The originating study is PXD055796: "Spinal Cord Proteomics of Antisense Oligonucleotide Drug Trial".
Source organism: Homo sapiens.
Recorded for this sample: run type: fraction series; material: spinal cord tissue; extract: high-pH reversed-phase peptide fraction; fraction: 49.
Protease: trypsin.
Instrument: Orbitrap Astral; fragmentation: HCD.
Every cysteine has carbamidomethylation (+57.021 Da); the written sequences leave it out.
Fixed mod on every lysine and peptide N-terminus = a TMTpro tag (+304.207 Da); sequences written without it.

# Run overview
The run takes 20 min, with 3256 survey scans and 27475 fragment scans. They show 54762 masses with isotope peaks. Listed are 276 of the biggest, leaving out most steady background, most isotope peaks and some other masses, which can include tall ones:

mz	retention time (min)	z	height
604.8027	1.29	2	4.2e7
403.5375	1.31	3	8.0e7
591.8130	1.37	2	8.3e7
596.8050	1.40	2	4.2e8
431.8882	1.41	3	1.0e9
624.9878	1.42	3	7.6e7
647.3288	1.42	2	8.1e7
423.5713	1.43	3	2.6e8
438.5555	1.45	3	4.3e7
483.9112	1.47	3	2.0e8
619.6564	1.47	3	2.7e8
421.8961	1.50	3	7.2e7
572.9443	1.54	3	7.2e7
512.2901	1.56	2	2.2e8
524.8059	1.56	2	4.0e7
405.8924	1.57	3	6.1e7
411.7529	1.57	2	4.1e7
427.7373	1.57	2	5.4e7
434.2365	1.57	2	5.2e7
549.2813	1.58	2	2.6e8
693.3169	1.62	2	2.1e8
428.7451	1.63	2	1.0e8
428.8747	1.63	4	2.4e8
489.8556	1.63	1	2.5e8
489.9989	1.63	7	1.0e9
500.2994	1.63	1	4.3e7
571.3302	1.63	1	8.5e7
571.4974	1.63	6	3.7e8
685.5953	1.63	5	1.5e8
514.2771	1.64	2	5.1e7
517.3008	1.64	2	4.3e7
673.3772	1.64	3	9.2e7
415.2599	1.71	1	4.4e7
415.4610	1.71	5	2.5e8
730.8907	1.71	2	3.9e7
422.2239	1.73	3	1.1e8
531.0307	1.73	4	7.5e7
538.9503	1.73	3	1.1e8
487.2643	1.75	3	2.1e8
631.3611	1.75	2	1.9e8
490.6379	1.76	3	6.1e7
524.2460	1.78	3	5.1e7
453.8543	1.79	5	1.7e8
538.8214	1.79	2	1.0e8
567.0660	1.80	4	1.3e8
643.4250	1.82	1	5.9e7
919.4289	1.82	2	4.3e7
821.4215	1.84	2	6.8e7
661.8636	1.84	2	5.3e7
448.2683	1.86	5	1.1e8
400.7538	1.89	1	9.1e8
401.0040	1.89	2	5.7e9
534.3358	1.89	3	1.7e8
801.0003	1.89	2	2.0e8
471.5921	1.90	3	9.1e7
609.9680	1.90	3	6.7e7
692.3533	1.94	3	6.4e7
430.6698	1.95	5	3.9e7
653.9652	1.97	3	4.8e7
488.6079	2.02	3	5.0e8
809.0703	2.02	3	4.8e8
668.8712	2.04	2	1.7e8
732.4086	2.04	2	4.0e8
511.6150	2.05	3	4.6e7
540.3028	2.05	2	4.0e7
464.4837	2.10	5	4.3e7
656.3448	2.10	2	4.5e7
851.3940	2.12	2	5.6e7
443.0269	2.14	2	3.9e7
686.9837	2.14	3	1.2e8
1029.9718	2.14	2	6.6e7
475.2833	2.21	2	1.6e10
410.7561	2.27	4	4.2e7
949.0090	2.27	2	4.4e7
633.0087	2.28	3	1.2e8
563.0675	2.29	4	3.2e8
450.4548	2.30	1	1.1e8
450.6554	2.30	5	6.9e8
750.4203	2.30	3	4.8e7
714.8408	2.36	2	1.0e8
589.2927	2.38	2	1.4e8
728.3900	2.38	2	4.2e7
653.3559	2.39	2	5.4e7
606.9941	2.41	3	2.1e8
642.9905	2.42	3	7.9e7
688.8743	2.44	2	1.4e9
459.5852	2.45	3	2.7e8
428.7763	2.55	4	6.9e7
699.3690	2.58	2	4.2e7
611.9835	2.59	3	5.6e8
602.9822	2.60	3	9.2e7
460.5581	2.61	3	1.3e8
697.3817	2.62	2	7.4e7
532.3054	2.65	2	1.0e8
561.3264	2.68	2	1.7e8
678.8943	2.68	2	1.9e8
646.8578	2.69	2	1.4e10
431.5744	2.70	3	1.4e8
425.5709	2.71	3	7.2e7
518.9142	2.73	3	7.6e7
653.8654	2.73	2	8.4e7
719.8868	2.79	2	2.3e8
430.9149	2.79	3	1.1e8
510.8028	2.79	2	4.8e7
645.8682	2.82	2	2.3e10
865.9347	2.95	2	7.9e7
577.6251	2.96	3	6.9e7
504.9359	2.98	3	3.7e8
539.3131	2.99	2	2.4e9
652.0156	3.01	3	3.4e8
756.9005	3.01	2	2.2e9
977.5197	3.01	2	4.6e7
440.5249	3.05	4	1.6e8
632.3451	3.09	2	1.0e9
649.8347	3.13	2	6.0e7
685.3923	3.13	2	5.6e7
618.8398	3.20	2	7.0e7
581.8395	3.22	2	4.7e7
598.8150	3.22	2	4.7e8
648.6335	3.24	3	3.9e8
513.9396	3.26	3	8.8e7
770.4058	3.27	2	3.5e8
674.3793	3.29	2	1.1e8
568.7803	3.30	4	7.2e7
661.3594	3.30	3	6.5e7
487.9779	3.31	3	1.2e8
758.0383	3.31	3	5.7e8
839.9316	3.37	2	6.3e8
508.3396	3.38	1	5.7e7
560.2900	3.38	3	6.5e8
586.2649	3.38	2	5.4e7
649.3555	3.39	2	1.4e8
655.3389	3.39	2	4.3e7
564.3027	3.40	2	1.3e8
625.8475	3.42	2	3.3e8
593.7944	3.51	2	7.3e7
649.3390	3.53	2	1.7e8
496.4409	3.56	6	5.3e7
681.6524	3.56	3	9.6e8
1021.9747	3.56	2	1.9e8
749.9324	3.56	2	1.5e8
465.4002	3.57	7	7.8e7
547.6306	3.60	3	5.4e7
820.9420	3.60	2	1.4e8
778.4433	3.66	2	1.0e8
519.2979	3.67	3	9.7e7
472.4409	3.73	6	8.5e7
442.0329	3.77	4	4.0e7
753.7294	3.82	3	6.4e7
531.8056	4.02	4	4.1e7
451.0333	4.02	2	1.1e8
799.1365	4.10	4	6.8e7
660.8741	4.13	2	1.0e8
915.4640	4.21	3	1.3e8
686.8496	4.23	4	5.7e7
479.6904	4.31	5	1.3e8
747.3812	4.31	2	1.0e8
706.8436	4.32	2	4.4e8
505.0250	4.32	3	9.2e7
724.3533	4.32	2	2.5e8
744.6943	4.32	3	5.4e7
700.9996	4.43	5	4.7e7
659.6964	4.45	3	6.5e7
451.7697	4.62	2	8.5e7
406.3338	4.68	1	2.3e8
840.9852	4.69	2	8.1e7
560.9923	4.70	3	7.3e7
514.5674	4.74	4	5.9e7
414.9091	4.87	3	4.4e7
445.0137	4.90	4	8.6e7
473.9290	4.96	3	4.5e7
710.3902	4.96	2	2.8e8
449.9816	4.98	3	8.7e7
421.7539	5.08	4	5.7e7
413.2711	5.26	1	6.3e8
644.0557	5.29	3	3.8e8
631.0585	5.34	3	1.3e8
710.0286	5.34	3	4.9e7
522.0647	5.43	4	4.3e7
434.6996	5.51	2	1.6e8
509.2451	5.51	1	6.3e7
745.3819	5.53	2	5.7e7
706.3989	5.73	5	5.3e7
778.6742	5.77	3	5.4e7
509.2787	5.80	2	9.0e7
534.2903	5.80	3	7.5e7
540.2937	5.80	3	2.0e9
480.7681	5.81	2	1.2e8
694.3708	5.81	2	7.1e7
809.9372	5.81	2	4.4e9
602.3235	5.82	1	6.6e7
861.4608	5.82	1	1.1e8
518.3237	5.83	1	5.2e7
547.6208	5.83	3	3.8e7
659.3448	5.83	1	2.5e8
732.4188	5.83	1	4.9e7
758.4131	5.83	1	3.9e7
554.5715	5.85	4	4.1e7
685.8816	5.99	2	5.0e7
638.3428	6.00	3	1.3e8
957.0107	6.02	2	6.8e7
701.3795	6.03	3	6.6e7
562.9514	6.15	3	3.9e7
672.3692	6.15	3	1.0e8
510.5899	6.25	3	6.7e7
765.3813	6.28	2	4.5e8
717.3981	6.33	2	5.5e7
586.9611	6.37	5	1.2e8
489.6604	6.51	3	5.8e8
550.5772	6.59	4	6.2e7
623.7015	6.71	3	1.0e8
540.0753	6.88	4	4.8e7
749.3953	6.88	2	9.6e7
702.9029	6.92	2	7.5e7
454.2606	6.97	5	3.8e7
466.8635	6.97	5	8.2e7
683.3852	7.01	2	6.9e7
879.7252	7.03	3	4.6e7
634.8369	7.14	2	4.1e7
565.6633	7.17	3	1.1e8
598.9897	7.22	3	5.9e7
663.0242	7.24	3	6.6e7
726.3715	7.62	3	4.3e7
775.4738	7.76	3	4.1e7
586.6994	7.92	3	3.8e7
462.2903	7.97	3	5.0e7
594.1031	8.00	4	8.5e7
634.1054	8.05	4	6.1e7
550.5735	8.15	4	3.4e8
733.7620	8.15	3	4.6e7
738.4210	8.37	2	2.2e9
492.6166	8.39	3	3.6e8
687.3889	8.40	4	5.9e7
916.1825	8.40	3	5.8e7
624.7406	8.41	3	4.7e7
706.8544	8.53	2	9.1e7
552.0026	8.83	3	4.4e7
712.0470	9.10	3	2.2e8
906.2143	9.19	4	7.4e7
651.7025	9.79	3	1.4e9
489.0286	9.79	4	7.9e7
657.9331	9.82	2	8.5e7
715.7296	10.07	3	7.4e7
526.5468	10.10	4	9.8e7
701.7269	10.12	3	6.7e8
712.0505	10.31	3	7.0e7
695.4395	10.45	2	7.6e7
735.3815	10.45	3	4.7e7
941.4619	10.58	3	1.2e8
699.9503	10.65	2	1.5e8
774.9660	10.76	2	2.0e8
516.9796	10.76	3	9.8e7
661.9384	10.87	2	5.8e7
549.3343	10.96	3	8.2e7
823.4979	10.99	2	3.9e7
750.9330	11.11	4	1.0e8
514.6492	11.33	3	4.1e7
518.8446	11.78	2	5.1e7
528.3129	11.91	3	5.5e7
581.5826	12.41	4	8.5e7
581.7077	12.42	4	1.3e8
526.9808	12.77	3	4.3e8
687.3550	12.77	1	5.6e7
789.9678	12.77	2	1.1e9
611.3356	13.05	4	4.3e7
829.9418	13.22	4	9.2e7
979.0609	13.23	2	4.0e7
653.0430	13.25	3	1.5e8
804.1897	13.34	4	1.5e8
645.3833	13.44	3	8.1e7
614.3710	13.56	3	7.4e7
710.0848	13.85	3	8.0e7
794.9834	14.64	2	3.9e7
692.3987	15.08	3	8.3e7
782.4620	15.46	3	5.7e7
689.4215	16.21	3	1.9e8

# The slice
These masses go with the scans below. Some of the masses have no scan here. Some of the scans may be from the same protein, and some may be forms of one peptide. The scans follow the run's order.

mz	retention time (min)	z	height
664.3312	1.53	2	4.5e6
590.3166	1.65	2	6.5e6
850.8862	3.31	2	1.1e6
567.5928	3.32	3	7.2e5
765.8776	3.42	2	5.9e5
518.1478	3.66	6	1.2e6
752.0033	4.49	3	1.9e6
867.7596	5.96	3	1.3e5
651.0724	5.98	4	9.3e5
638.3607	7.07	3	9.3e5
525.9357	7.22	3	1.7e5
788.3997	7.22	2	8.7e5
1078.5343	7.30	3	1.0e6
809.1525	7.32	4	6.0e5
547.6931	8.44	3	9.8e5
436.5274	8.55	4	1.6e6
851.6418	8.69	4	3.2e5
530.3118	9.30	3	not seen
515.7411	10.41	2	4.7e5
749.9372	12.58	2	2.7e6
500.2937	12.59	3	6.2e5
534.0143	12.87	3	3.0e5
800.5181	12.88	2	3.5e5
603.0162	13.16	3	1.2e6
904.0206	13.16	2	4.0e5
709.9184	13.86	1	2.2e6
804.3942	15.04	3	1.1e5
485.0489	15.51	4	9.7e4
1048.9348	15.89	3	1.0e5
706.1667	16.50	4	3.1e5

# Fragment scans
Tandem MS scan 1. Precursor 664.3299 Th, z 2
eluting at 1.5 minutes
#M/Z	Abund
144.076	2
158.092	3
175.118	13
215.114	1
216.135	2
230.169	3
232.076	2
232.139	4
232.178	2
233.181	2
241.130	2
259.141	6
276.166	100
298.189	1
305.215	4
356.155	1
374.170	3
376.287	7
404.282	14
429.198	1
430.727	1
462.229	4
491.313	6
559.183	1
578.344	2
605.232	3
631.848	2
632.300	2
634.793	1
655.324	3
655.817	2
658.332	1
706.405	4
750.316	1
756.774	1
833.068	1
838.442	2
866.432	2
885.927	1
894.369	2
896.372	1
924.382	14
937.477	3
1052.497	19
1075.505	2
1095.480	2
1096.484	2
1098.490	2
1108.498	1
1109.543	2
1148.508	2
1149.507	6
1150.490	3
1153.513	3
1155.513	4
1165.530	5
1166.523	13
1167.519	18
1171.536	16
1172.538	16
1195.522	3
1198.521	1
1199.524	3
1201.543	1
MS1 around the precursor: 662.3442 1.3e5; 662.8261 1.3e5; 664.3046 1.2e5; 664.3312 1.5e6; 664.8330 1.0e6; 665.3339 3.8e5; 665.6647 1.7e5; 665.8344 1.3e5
First choice: VSSQCADTR
Est. probability: 99%
Other possibilities: none found
Ion assignments:
  158.092 y1-NH3+
  175.118 y1+
  232.076 internal CA
  259.141 y2-NH3+
  276.166 y2+
  305.215 intact tag
  374.170 y3-NH3+
  376.287 a1+
  404.282 b1+
  462.229 y4+
  491.313 b2+
  578.344 b3+
  605.232 y5-NH3+
  655.324 precursor-H2O++
  655.817 precursor-NH3++
  706.405 b4+
  750.316 y6+
  838.442 a5+
  866.432 b5+
  924.382 y8+
  937.477 b6+
  1052.497 b7+

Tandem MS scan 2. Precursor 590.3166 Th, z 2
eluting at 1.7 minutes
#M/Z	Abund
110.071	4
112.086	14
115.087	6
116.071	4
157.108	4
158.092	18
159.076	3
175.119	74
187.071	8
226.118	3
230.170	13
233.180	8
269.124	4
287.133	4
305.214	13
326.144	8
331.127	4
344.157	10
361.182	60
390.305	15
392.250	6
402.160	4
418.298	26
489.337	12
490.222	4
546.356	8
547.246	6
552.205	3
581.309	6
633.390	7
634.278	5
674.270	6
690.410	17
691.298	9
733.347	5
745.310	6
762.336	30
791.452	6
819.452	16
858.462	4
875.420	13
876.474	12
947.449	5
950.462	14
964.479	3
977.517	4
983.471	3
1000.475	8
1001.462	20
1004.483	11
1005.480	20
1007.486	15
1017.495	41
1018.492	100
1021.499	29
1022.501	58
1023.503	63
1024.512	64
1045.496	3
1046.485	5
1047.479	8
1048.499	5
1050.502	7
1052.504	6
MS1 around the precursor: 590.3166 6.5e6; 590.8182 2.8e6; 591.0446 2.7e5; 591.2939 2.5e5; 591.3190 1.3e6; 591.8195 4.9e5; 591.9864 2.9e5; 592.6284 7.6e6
First choice: LAGSGEGER
Est. probability: 99%
Other possibilities: none found
Ion assignments:
  112.086 imm. R-NH3
  157.108 y1-H2O+
  158.092 y1-NH3+
  175.119 y1+
  287.133 y2-NH3+
  305.214 intact tag
  331.127 internal GSGE
  344.157 y3-NH3+
  361.182 y3+
  390.305 a1+
  418.298 b1+
  489.337 b2+
  490.222 y4+
  546.356 b3+
  547.246 y5+
  581.309 precursor-H2O++
  633.390 b4+
  634.278 y6+
  674.270 y7-NH3+
  690.410 b5+
  691.298 y7+
  745.310 y8-NH3+
  762.336 y8+
  791.452 a6+
  819.452 b6+
  858.462 b7-H2O+
  876.474 b7+

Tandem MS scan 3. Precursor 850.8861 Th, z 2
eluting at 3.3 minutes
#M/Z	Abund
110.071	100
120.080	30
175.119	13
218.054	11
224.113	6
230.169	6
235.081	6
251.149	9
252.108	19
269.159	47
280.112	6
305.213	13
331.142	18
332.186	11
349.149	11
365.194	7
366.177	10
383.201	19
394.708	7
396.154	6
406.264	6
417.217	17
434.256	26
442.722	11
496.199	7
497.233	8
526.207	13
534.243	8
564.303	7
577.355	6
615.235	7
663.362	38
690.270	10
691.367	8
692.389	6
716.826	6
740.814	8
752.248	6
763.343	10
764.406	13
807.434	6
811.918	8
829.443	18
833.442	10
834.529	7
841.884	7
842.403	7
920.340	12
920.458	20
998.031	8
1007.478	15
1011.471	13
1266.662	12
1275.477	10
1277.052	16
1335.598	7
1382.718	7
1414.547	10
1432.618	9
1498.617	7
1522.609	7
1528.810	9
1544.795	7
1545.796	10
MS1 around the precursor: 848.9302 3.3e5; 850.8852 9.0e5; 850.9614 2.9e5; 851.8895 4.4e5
First choice: ETQTSCFCNHL
Est. probability: 99%
Other possibilities: none found
Ion assignments:
  110.071 imm. H
  120.080 imm. F
  224.113 internal NH-CO
  251.149 y2-H2O+
  252.108 internal NH
  269.159 y2+
  305.213 intact tag
  365.194 y3-H2O+
  366.177 y3-NH3+
  383.201 y3+
  406.264 a1+
  434.256 b1+
  526.207 y4-NH3+
  663.362 b3+
  764.406 b4+
  833.442 b5-H2O+
  841.884 precursor-H2O++
  920.340 y7-NH3+
  1011.471 b6+
  1432.618 b9+

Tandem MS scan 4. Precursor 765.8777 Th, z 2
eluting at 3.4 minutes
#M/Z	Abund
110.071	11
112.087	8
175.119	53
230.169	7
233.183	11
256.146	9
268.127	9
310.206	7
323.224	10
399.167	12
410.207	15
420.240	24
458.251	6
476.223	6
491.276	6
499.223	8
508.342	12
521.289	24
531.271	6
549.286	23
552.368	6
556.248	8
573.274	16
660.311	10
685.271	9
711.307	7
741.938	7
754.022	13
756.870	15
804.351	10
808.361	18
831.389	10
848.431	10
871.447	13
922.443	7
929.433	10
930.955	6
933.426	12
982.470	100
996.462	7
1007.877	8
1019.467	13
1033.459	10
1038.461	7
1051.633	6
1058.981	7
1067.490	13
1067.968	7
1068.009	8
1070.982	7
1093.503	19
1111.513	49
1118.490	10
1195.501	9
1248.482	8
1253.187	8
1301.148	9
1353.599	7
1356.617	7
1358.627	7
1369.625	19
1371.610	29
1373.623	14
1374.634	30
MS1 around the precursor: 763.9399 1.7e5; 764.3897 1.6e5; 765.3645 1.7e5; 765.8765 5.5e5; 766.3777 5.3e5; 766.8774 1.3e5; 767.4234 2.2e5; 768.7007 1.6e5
First choice: DEPPQSPWDR
Est. probability: 99%
Other possibilities: none found
Ion assignments:
  112.087 imm. R-NH3
  175.119 y1+
  399.167 internal PWD
  420.240 b1+
  476.223 y3+
  521.289 a2+
  531.271 b2-H2O+
  549.286 b2+
  556.248 y4-NH3+
  573.274 y4+
  660.311 y5+
  711.307 internal PQSPWD
  756.870 precursor-H2O++
  871.447 b5+
  982.470 y8+
  1093.503 y9-H2O+
  1111.513 y9+
  1356.617 b9+

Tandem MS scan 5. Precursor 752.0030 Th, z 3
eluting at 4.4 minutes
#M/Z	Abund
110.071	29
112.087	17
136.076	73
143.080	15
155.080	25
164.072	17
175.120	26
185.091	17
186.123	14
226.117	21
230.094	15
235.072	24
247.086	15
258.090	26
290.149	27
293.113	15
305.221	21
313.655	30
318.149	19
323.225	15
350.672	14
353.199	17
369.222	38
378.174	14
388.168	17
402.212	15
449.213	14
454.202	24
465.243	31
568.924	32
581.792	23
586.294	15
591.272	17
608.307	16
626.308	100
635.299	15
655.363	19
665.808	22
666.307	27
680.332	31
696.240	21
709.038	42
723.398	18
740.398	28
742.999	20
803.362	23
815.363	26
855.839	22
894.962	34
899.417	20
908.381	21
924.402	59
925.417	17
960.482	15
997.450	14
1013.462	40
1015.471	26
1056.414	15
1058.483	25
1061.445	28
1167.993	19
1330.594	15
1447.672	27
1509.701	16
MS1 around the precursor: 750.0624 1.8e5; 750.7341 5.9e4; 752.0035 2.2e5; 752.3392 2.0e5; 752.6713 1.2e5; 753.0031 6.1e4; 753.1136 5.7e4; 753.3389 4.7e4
First choice: CENTDPGYNCLPCPPR
Est. probability: 90%
Other possibilities: none found
Ion assignments:
  112.087 imm. R-NH3
  136.076 imm. Y
  175.120 y1+
  313.655 y5++
  369.222 y3+
  465.243 b1+
  626.308 y5+
  665.808 y11++
  666.307 y11++ isotope
  680.332 a3+
  899.417 y7+
  924.402 b5+
  1013.462 y8+
  1061.445 b7-NH3+
  1330.594 y11+

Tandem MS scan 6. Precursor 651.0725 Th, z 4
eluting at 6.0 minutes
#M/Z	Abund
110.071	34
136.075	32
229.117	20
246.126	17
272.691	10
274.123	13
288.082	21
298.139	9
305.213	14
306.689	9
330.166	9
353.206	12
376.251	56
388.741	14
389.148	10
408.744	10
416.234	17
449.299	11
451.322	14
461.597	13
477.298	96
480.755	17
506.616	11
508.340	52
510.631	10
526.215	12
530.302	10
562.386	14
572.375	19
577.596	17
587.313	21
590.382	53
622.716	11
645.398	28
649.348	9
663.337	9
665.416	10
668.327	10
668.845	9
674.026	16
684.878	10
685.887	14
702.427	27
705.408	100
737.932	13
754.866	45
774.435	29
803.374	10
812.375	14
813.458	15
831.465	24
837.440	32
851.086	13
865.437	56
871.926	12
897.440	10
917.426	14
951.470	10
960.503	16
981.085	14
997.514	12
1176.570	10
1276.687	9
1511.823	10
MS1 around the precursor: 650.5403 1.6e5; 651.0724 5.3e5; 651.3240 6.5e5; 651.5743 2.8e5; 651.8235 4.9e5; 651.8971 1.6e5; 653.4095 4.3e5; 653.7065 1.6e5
First choice: ATLDCLN(+0.98)GDYNVEEGHGK
Est. probability: 90%
Other possibilities: none found
Ion assignments:
  110.071 imm. H
  136.075 imm. Y
  229.117 internal LD
  246.126 internal CL-CO
  274.123 internal CL
  288.082 internal N(+0.98)GD
  305.213 intact tag
  330.166 internal TLD
  376.251 b1+
  389.148 internal LDC
  416.234 y5++
  449.299 a2+
  451.322 y1+
  477.298 b2+
  480.755 y6++
  508.340 y2+
  562.386 a3+
  572.375 b3-H2O+
  587.313 y8++
  590.382 b3+
  645.398 y3+
  668.845 y9++
  702.427 y4+
  705.408 b4+
  754.866 y11++
  803.374 y12-H2O++
  812.375 y12++
  813.458 y5-H2O+
  831.465 y5+
  837.440 a5+
  865.437 b5+
  960.503 y6+

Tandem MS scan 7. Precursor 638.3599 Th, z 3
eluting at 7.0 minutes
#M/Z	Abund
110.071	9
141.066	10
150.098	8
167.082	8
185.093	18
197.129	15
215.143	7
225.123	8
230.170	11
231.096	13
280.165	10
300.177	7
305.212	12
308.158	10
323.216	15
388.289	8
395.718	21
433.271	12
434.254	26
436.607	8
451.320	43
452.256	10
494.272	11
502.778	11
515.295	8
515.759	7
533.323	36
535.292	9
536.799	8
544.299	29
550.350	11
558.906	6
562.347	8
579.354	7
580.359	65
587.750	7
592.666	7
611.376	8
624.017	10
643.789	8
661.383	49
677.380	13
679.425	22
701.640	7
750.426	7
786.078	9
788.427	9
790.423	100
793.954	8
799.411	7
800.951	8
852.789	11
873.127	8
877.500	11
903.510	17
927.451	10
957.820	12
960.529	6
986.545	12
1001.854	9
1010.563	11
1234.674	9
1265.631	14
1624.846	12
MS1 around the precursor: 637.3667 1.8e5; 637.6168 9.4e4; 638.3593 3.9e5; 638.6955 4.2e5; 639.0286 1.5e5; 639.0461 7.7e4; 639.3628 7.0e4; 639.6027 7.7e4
First choice: EVQELTTEVEK
Est. probability: 99%
Other possibilities: none found
Ion assignments:
  231.096 internal TE
  305.212 intact tag
  434.254 b1+
  451.320 y1+
  533.323 b2+
  562.347 y2-H2O+
  580.359 y2+
  661.383 b3+
  679.425 y3+
  790.423 b4+
  903.510 b5+
  986.545 b6-H2O+
  1010.563 y6+
  1234.674 y8-H2O+

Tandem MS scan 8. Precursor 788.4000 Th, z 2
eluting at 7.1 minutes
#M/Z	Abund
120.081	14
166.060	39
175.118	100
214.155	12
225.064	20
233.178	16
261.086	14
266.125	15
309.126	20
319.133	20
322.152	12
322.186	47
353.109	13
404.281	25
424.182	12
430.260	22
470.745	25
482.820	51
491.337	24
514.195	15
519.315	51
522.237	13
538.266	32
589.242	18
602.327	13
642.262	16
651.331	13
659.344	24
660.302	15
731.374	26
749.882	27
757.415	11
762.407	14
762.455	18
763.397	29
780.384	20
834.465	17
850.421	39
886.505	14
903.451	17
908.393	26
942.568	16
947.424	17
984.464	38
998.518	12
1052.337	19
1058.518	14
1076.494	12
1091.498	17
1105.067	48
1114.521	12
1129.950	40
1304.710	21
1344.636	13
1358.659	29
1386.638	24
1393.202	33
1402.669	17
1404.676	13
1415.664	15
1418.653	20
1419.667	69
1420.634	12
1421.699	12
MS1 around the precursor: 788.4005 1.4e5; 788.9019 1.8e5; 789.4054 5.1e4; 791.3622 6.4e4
First choice: VDDQIYSEFR
Est. probability: 99%
Other possibilities: none found
Ion assignments:
  120.081 imm. F
  175.118 y1+
  322.186 y2+
  404.281 b1+
  519.315 b2+
  538.266 y4+
  762.407 b4+

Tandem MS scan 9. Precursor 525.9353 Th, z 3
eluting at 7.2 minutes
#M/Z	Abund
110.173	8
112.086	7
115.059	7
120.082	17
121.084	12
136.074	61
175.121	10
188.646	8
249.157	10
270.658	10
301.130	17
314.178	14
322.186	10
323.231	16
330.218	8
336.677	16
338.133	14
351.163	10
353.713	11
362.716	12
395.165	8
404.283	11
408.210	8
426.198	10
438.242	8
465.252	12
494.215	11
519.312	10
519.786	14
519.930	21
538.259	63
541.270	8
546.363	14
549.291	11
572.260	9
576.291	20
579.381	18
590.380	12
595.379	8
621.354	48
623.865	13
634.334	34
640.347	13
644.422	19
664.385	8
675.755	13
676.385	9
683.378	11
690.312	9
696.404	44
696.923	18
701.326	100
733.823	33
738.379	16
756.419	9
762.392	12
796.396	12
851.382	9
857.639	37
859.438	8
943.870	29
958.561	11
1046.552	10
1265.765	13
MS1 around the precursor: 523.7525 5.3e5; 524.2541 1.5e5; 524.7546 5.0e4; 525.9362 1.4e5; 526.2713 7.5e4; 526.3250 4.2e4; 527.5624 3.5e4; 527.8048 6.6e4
Same neutral mass as scan 8, at another charge and at about the same time. Shared peaks include scan 8's b1+, b2+, b4+, y1+, y2+ and y4+.
First choice: VDDQIYSEFR
Est. probability: 99%
Other possibilities: none found
Ion assignments:
  112.086 imm. R-NH3
  120.082 imm. F
  136.074 imm. Y
  175.121 y1+
  322.186 y2+
  351.163 y5++
  404.283 b1+
  519.312 b2+
  519.930 precursor-H2O+++
  538.259 y4+
  634.334 b3+
  701.326 y5+
  762.392 b4+
  796.396 y6-H2O+

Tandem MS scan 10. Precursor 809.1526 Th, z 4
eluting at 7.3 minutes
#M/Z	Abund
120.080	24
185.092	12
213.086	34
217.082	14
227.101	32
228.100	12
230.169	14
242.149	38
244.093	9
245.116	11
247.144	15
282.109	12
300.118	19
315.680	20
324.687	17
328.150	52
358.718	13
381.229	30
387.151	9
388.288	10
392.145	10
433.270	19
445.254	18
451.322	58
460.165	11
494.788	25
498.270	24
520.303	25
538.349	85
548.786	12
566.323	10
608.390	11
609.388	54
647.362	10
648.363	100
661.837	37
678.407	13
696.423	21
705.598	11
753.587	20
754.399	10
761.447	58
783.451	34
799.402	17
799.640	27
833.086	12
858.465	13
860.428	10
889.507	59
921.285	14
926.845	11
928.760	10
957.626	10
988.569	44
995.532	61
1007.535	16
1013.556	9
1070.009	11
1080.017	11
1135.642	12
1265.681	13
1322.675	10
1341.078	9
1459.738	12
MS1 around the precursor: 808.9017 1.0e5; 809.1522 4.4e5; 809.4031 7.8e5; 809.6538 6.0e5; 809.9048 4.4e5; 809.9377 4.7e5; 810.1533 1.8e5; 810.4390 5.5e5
First choice: QSQIQVFEDGADTTSPETPDSSASK
Est. probability: 99%
Other possibilities: none found
Ion assignments:
  120.080 imm. F
  185.092 internal SP
  213.086 internal PD
  217.082 internal DT
  227.101 internal PE
  242.149 internal QI
  244.093 internal DGA
  247.144 internal VF
  282.109 internal PDS-H2O
  300.118 internal PDS
  328.150 internal PET
  387.151 internal PDSS
  392.145 internal FED
  433.270 b1+
  451.322 y1+
  498.270 y7++
  520.303 b2+
  538.349 y2+
  548.786 y8++
  609.388 y3+
  648.363 b3+
  661.837 y10++
  678.407 y4-H2O+
  696.423 y4+
  761.447 b4+
  783.451 y5+
  889.507 b5+
  988.569 b6+
  995.532 y7+
  1135.642 b7+
  1322.675 y10+

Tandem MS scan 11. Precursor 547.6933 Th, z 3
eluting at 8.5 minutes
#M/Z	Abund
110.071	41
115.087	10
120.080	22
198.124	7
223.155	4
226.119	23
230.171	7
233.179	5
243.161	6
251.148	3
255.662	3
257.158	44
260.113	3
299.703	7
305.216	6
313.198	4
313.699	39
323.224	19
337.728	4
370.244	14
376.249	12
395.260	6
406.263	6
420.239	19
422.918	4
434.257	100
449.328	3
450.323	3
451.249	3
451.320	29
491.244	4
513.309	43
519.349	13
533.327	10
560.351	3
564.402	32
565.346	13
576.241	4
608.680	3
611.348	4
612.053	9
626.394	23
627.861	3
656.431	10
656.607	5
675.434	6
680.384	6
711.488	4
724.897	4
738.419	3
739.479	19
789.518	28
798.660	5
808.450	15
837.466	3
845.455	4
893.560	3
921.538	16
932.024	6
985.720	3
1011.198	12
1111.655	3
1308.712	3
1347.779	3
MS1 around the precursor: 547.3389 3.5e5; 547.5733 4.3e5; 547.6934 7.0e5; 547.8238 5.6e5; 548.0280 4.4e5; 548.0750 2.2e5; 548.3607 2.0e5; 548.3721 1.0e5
First choice: AHLLLPQLK
Est. probability: 99%
Other possibilities: none found
Ion assignments:
  110.071 imm. H
  198.124 internal PQ-CO
  223.155 internal HL-CO
  226.119 internal PQ
  251.148 internal HL
  257.158 b2++
  313.699 b3++
  370.244 b4++
  376.249 b1+
  395.260 y4++
  451.320 y1+
  513.309 b2+
  564.402 y2+
  626.394 b3+
  675.434 y3-NH3+
  739.479 b4+
  789.518 y4+

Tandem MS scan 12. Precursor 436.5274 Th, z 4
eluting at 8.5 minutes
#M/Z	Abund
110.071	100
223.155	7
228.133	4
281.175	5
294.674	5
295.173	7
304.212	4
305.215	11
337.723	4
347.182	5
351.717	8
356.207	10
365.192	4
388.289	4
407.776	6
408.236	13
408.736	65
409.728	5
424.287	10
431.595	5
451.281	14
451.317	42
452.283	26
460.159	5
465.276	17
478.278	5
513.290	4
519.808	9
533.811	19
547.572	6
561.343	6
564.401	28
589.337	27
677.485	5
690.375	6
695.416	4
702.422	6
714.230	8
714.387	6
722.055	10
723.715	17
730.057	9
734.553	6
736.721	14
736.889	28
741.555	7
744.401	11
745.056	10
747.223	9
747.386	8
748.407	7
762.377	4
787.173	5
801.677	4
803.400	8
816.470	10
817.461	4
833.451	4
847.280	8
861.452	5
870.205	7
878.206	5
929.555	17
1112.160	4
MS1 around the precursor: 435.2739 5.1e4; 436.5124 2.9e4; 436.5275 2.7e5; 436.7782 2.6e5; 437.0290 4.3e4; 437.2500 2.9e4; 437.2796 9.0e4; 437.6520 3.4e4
First choice: FHINIHILK
Est. probability: 99%
Other possibilities: none found
Ion assignments:
  110.071 imm. H
  228.133 internal IN
  295.173 b2++
  305.215 intact tag
  351.717 b3++
  356.207 b6+++
  365.192 internal HIN
  407.776 y4++
  408.736 b4++
  424.287 a1+
  431.595 b8+++
  451.317 y1+
  452.283 b1+
  465.276 b5++
  478.278 internal HINI
  533.811 b6++
  561.343 a2+
  564.401 y2+
  589.337 b2+
  677.485 y3+
  702.422 b3+
  816.470 b4+
  929.555 b5+

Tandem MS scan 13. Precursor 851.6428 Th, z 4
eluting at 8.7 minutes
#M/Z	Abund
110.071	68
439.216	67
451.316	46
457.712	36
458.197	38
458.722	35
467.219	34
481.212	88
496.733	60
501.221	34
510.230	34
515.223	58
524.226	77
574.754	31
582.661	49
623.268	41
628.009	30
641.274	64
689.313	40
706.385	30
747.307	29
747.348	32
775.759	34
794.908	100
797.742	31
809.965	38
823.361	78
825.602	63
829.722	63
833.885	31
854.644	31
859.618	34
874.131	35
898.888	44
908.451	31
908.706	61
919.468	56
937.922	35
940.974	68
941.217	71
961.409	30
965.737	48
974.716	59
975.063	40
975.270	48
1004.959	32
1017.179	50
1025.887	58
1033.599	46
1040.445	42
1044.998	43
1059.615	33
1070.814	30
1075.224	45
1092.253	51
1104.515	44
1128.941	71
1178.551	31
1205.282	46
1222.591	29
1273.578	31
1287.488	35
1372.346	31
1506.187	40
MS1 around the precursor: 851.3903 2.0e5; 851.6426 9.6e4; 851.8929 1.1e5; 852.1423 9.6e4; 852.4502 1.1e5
First choice: DCQDHSFSIVIETVQCADDRDAVCTR with an M+2 precursor
Est. probability: 80%
Other possibilities: none found
Ion assignments:
  110.071 imm. H
  439.216 y7++
  458.197 internal ADDR
  496.733 y8++
  515.223 b6-H2O++
  524.226 b6++
  641.274 b8++
  689.313 b9-NH3++
  747.348 b10++
  823.361 b4+
  1104.515 y19++

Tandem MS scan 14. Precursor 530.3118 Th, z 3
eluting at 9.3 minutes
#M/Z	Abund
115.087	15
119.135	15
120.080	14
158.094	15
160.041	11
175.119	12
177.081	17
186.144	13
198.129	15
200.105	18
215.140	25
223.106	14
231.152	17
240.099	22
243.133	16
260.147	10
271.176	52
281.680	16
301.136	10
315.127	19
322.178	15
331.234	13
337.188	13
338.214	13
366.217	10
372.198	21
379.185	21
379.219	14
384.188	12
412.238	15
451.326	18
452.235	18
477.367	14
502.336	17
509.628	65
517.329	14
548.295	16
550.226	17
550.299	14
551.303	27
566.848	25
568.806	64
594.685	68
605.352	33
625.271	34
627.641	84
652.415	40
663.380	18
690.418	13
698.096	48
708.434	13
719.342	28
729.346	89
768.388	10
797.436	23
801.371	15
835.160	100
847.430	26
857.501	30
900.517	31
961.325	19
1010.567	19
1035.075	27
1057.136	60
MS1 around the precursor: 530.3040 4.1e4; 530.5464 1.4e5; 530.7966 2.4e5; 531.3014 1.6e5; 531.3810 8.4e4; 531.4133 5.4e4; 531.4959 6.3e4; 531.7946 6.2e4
First choice: none found

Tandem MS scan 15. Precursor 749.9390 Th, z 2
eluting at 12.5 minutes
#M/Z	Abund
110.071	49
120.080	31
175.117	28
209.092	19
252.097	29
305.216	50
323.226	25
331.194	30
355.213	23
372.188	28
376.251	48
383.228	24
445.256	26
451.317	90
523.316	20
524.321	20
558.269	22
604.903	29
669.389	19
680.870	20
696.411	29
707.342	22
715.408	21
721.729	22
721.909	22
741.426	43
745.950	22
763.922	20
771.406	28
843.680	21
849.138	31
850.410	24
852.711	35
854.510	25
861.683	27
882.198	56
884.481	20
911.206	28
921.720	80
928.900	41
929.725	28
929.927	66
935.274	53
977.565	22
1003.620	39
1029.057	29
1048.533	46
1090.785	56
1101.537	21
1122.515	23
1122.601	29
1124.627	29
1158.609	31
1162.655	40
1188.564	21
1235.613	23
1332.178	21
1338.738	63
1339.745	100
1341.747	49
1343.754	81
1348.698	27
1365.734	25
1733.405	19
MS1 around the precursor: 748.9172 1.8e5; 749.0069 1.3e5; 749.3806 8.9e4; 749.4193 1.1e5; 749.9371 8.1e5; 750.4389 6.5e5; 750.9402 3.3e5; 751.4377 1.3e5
First choice: AFFALVTNGVR
Est. probability: 90%
Other possibilities: none found
Ion assignments:
  120.080 imm. F
  175.117 y1+
  305.216 intact tag
  376.251 b1+
  445.256 y4+
  523.316 b2+
  741.426 b4+
  854.510 b5+

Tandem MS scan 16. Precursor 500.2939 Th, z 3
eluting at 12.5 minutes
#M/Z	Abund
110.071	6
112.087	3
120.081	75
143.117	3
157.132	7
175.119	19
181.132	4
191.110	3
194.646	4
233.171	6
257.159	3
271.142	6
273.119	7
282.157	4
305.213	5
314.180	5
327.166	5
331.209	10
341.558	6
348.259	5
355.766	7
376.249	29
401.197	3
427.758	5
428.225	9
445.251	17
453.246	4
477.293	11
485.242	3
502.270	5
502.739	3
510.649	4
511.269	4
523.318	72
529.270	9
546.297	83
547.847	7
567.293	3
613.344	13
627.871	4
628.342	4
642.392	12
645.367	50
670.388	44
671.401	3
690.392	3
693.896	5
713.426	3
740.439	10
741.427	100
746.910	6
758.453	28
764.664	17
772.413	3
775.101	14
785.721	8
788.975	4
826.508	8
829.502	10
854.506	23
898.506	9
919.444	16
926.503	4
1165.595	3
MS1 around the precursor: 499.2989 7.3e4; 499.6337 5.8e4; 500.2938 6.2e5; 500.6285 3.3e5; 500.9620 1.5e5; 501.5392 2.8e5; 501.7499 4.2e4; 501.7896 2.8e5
The same neutral mass as scan 15, at another charge and at about the same time. Recurring here: that scan's b1+, b2+, b4+, b5+, y1+ and y4+.
First choice: AFFALVTNGVR
Est. probability: 99%
Other possibilities: none found
Ion assignments:
  112.087 imm. R-NH3
  120.081 imm. F
  175.119 y1+
  257.159 y2-NH3+
  271.142 internal NGV
  273.119 internal TNG
  305.213 intact tag
  314.180 y3-NH3+
  331.209 y3+
  348.259 a1+
  376.249 b1+
  428.225 y4-NH3+
  445.251 y4+
  523.318 b2+
  529.270 y5-NH3+
  546.297 y5+
  628.342 y6-NH3+
  642.392 a3+
  645.367 y6+
  670.388 b3+
  713.426 a4+
  740.439 y7-H2O+
  741.427 b4+
  758.453 y7+
  829.502 y8+
  854.506 b5+

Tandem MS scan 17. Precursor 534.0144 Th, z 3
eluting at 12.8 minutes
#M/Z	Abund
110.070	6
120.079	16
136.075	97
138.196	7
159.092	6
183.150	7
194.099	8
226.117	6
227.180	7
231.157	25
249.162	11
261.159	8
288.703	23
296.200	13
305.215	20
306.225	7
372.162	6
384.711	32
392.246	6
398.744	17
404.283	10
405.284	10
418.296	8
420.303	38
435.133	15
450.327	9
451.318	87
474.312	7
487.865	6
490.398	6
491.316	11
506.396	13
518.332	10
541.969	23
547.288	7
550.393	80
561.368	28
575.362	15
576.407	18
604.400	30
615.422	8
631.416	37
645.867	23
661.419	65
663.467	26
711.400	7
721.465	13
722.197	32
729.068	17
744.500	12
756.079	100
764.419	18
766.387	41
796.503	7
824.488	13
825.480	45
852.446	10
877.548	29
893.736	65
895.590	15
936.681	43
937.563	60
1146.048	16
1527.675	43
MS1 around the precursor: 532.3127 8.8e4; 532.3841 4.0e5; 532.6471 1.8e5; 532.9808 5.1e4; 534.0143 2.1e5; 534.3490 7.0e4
First choice: VSIGYLLVK
Est. probability: 99%
Other possibilities: none found
Ion assignments:
  136.075 imm. Y
  305.215 intact tag
  404.283 b1+
  451.318 y1+
  491.316 b2+
  550.393 y2+
  576.407 a3+
  604.400 b3+
  661.419 b4+
  663.467 y3+
  824.488 b5+
  937.563 b6+

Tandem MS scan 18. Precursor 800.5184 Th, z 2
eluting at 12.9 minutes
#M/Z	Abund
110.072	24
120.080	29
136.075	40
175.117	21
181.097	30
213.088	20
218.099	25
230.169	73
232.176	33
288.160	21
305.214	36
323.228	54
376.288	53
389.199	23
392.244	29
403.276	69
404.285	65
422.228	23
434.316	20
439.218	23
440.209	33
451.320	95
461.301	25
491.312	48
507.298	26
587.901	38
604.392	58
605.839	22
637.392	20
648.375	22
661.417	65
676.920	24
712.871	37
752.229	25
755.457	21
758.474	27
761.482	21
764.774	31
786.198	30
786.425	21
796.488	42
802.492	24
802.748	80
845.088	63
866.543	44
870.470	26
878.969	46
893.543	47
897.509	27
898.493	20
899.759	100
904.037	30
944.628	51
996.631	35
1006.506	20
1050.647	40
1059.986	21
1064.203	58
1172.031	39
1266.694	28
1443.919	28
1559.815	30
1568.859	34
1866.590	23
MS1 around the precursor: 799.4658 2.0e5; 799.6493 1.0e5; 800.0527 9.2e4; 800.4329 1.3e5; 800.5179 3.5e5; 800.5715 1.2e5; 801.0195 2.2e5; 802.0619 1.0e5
The same neutral mass as scan 17, at another charge and at about the same time. Recurring here: scan 17's b1+, b2+, b3+, b4+ and y1+.
First choice: VSIGYLLVK
Est. probability: 98%
Other possibilities: none found
Ion assignments:
  136.075 imm. Y
  305.214 intact tag
  376.288 a1+
  404.285 b1+
  451.320 y1+
  491.312 b2+
  604.392 b3+
  661.417 b4+
  996.631 y6+
  1050.647 b7+

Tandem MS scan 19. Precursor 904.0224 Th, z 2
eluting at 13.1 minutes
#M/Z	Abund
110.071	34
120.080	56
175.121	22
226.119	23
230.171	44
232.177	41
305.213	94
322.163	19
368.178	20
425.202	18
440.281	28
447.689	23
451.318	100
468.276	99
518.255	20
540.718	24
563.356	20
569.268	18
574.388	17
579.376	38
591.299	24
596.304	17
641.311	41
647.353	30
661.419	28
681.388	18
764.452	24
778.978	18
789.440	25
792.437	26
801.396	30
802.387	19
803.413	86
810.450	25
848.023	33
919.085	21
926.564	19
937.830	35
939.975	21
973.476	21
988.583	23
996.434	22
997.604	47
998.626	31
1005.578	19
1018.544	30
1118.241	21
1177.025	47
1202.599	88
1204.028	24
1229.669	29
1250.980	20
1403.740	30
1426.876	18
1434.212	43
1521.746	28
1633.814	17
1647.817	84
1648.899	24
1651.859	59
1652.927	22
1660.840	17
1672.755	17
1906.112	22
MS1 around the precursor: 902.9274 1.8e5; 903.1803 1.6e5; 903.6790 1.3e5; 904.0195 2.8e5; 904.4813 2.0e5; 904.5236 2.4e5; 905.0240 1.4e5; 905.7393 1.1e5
First choice: YWGVASFLQK
Est. probability: 99%
Other possibilities: none found
Ion assignments:
  120.080 imm. F
  305.213 intact tag
  440.281 a1+
  451.318 y1+
  468.276 b1+
  579.376 y2+
  792.437 b4-H2O+
  810.450 b4+
  926.564 y5+
  997.604 y6+

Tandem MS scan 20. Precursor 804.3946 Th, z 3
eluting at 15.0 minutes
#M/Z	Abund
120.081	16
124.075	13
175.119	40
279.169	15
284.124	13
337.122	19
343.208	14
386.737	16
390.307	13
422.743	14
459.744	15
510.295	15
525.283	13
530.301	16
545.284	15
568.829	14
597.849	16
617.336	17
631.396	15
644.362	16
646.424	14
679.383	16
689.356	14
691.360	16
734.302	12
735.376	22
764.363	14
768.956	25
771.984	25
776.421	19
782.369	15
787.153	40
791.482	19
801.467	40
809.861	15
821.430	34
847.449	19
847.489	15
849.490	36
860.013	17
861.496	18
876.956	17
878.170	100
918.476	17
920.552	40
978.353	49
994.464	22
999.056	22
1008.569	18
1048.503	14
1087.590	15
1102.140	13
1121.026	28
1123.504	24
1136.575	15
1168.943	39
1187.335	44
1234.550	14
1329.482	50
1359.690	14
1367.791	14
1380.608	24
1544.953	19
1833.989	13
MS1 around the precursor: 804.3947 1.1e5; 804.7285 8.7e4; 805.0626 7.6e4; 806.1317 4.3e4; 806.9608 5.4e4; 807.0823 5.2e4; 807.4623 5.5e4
First choice: EQVDAALGAEEMVEMLTDR
Est. probability: 90%
Other possibilities: none found
Ion assignments:
  175.119 y1+
  545.284 b2-NH3+
  644.362 b3-NH3+
  764.363 y6+
  776.421 b4+
  809.861 y15-NH3++
  847.449 b5+
  918.476 b6+
  994.464 y8+
  1123.504 y9+
  1234.550 y10-H2O+
  1380.608 y12+

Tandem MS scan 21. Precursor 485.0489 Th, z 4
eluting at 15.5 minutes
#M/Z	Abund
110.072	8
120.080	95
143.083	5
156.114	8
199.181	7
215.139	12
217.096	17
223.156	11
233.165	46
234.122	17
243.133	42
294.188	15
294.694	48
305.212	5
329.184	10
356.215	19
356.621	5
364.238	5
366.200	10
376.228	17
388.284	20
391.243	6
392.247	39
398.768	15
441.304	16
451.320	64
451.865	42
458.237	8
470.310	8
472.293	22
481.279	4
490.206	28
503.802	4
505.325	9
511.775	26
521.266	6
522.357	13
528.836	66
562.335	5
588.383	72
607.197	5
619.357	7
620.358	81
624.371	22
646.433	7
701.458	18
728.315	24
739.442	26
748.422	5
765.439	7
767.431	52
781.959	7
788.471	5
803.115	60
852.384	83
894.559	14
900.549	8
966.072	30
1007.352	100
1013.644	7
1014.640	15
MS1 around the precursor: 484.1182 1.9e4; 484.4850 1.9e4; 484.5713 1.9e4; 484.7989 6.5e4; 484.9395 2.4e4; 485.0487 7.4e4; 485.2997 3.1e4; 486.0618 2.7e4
First choice: SLDFLIELLHK with an M+1 precursor
Est. probability: 99%
Other possibilities: none found
Ion assignments:
  110.072 imm. H
  120.080 imm. F
  294.694 y2++
  392.247 b1+
  451.320 y1+
  472.293 y5++
  505.325 b2+
  528.836 y6++
  588.383 y2+
  620.358 b3+
  701.458 y3+
  767.431 b4+

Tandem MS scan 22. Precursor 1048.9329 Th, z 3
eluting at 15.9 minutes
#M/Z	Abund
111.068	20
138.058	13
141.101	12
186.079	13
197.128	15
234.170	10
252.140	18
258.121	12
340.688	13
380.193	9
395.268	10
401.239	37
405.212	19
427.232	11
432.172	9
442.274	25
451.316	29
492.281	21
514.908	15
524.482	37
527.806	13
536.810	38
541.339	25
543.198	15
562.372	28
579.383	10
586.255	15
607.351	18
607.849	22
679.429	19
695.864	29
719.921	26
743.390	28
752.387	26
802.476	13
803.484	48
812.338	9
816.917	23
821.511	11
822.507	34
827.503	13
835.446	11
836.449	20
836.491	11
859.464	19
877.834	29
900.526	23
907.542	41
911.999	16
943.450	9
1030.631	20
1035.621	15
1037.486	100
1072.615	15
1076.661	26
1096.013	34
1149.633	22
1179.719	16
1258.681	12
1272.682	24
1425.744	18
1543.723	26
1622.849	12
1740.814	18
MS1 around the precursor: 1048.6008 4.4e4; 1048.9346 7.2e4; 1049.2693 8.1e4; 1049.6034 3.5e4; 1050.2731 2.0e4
First choice: HVVYPTAWMNQLPLLAAIEIQK with an M+1 precursor
Est. probability: 90%
Other possibilities: none found
Ion assignments:
  395.268 internal PLLA
  432.172 internal WMN
  442.274 b1+
  451.316 y1+
  492.281 b6-H2O++
  527.806 b7-H2O++
  536.810 b7++
  541.339 b2+
  579.383 y2+
  743.390 b10-H2O++
  752.387 b10++
  803.484 b4+
  821.511 y4+
  900.526 b5+
  1072.615 b7+
  1076.661 y7+
  1258.681 b8+

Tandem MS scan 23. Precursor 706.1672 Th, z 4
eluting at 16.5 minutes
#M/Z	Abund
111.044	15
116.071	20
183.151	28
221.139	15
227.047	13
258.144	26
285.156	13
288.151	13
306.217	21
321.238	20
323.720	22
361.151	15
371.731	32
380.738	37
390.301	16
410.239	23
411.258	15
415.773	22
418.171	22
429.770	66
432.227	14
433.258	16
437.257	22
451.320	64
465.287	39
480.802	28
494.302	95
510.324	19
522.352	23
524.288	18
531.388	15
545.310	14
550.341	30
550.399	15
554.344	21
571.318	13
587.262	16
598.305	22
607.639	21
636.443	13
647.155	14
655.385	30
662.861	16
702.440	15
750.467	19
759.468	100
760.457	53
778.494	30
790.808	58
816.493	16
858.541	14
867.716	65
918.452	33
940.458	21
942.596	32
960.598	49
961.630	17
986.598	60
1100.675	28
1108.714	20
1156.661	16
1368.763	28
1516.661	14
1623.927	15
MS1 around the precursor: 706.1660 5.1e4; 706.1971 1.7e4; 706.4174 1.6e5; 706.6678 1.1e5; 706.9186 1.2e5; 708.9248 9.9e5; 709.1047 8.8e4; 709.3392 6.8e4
First choice: LINGGVAGLVGVTCVFPIDLAK
Est. probability: 99%
Other possibilities: none found
Ion assignments:
  258.144 internal GVT
  285.156 internal ING
  361.151 internal VTC
  390.301 a1+
  451.320 y1+
  480.802 y6++
  522.352 y2+
  531.388 b2+
  554.344 y7++
  702.440 b4+
  750.467 y4+
  759.468 b5+
  858.541 b6+
  942.596 y6-H2O+
  960.598 y6+
  986.598 b8+
  1623.927 y12+

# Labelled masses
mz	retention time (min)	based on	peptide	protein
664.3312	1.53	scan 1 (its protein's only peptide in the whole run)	VSSQCADTR	VWF (rests on one peptide)
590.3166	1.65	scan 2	LAGSGEGER	PGGT1B
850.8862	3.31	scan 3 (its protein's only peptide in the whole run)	ETQTSCFCNHL	ADGRG1 (rests on one peptide)
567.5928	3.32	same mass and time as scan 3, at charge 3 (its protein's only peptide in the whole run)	ETQTSCFCNHL	ADGRG1 (rests on one peptide)
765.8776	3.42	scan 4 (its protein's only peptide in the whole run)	DEPPQSPWDR	APOA1 (rests on one peptide)
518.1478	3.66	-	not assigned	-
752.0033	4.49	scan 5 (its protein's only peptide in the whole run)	CENTDPGYNCLPCPPR	THBS1 (rests on one peptide)
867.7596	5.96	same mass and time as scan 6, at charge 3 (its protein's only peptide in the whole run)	ATLDCLN(+0.98)GDYNVEEGHGK	ADCY8 (rests on one peptide)
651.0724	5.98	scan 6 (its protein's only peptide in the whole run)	ATLDCLN(+0.98)GDYNVEEGHGK	ADCY8 (rests on one peptide)
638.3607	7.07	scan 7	EVQELTTEVEK	DCTN2
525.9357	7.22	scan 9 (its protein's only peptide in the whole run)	VDDQIYSEFR	PBDC1 (rests on one peptide)
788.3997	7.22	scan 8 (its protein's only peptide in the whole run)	VDDQIYSEFR	PBDC1 (rests on one peptide)
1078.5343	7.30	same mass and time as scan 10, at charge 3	QSQIQVFEDGADTTSPETPDSSASK	DCTN1
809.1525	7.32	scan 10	QSQIQVFEDGADTTSPETPDSSASK	DCTN1
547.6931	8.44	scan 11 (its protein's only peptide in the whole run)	AHLLLPQLK	PTPRM (rests on one peptide)
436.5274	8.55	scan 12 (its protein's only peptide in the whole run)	FHINIHILK	TRAF6 (rests on one peptide)
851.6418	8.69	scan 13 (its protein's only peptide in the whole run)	DCQDHSFSIVIETVQCADDRDAVCTR with an M+2 precursor (uncertain)	VWF, if the peptide is right (rests on one peptide)
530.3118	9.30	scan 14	not assigned	-
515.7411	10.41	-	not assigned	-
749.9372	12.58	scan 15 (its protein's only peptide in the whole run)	AFFALVTNGVR	PRKAG1 (rests on one peptide)
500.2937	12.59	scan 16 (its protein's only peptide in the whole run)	AFFALVTNGVR	PRKAG1 (rests on one peptide)
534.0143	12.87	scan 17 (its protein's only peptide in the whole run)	VSIGYLLVK	COL4A2 (rests on one peptide)
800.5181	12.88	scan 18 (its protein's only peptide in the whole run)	VSIGYLLVK	COL4A2 (rests on one peptide)
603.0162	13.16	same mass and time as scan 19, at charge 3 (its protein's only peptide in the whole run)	YWGVASFLQK	RBP4 (rests on one peptide)
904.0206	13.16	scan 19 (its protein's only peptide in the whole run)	YWGVASFLQK	RBP4 (rests on one peptide)
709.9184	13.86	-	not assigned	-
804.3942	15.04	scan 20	EQVDAALGAEEMVEMLTDR	DCTN1
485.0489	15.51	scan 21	SLDFLIELLHK with an M+1 precursor	DCTN1
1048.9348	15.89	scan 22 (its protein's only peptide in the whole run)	HVVYPTAWMNQLPLLAAIEIQK with an M+1 precursor	BTD (rests on one peptide)
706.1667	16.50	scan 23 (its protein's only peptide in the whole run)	LINGGVAGLVGVTCVFPIDLAK	SLC25A18 (rests on one peptide)

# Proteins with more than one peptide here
- Scans 10, 20 and 21: 3 peptides of Dynactin subunit 1 (DCTN1, Q14203). These scans cover residues 91-115, 428-446 and 698-708 of its 1278 residues.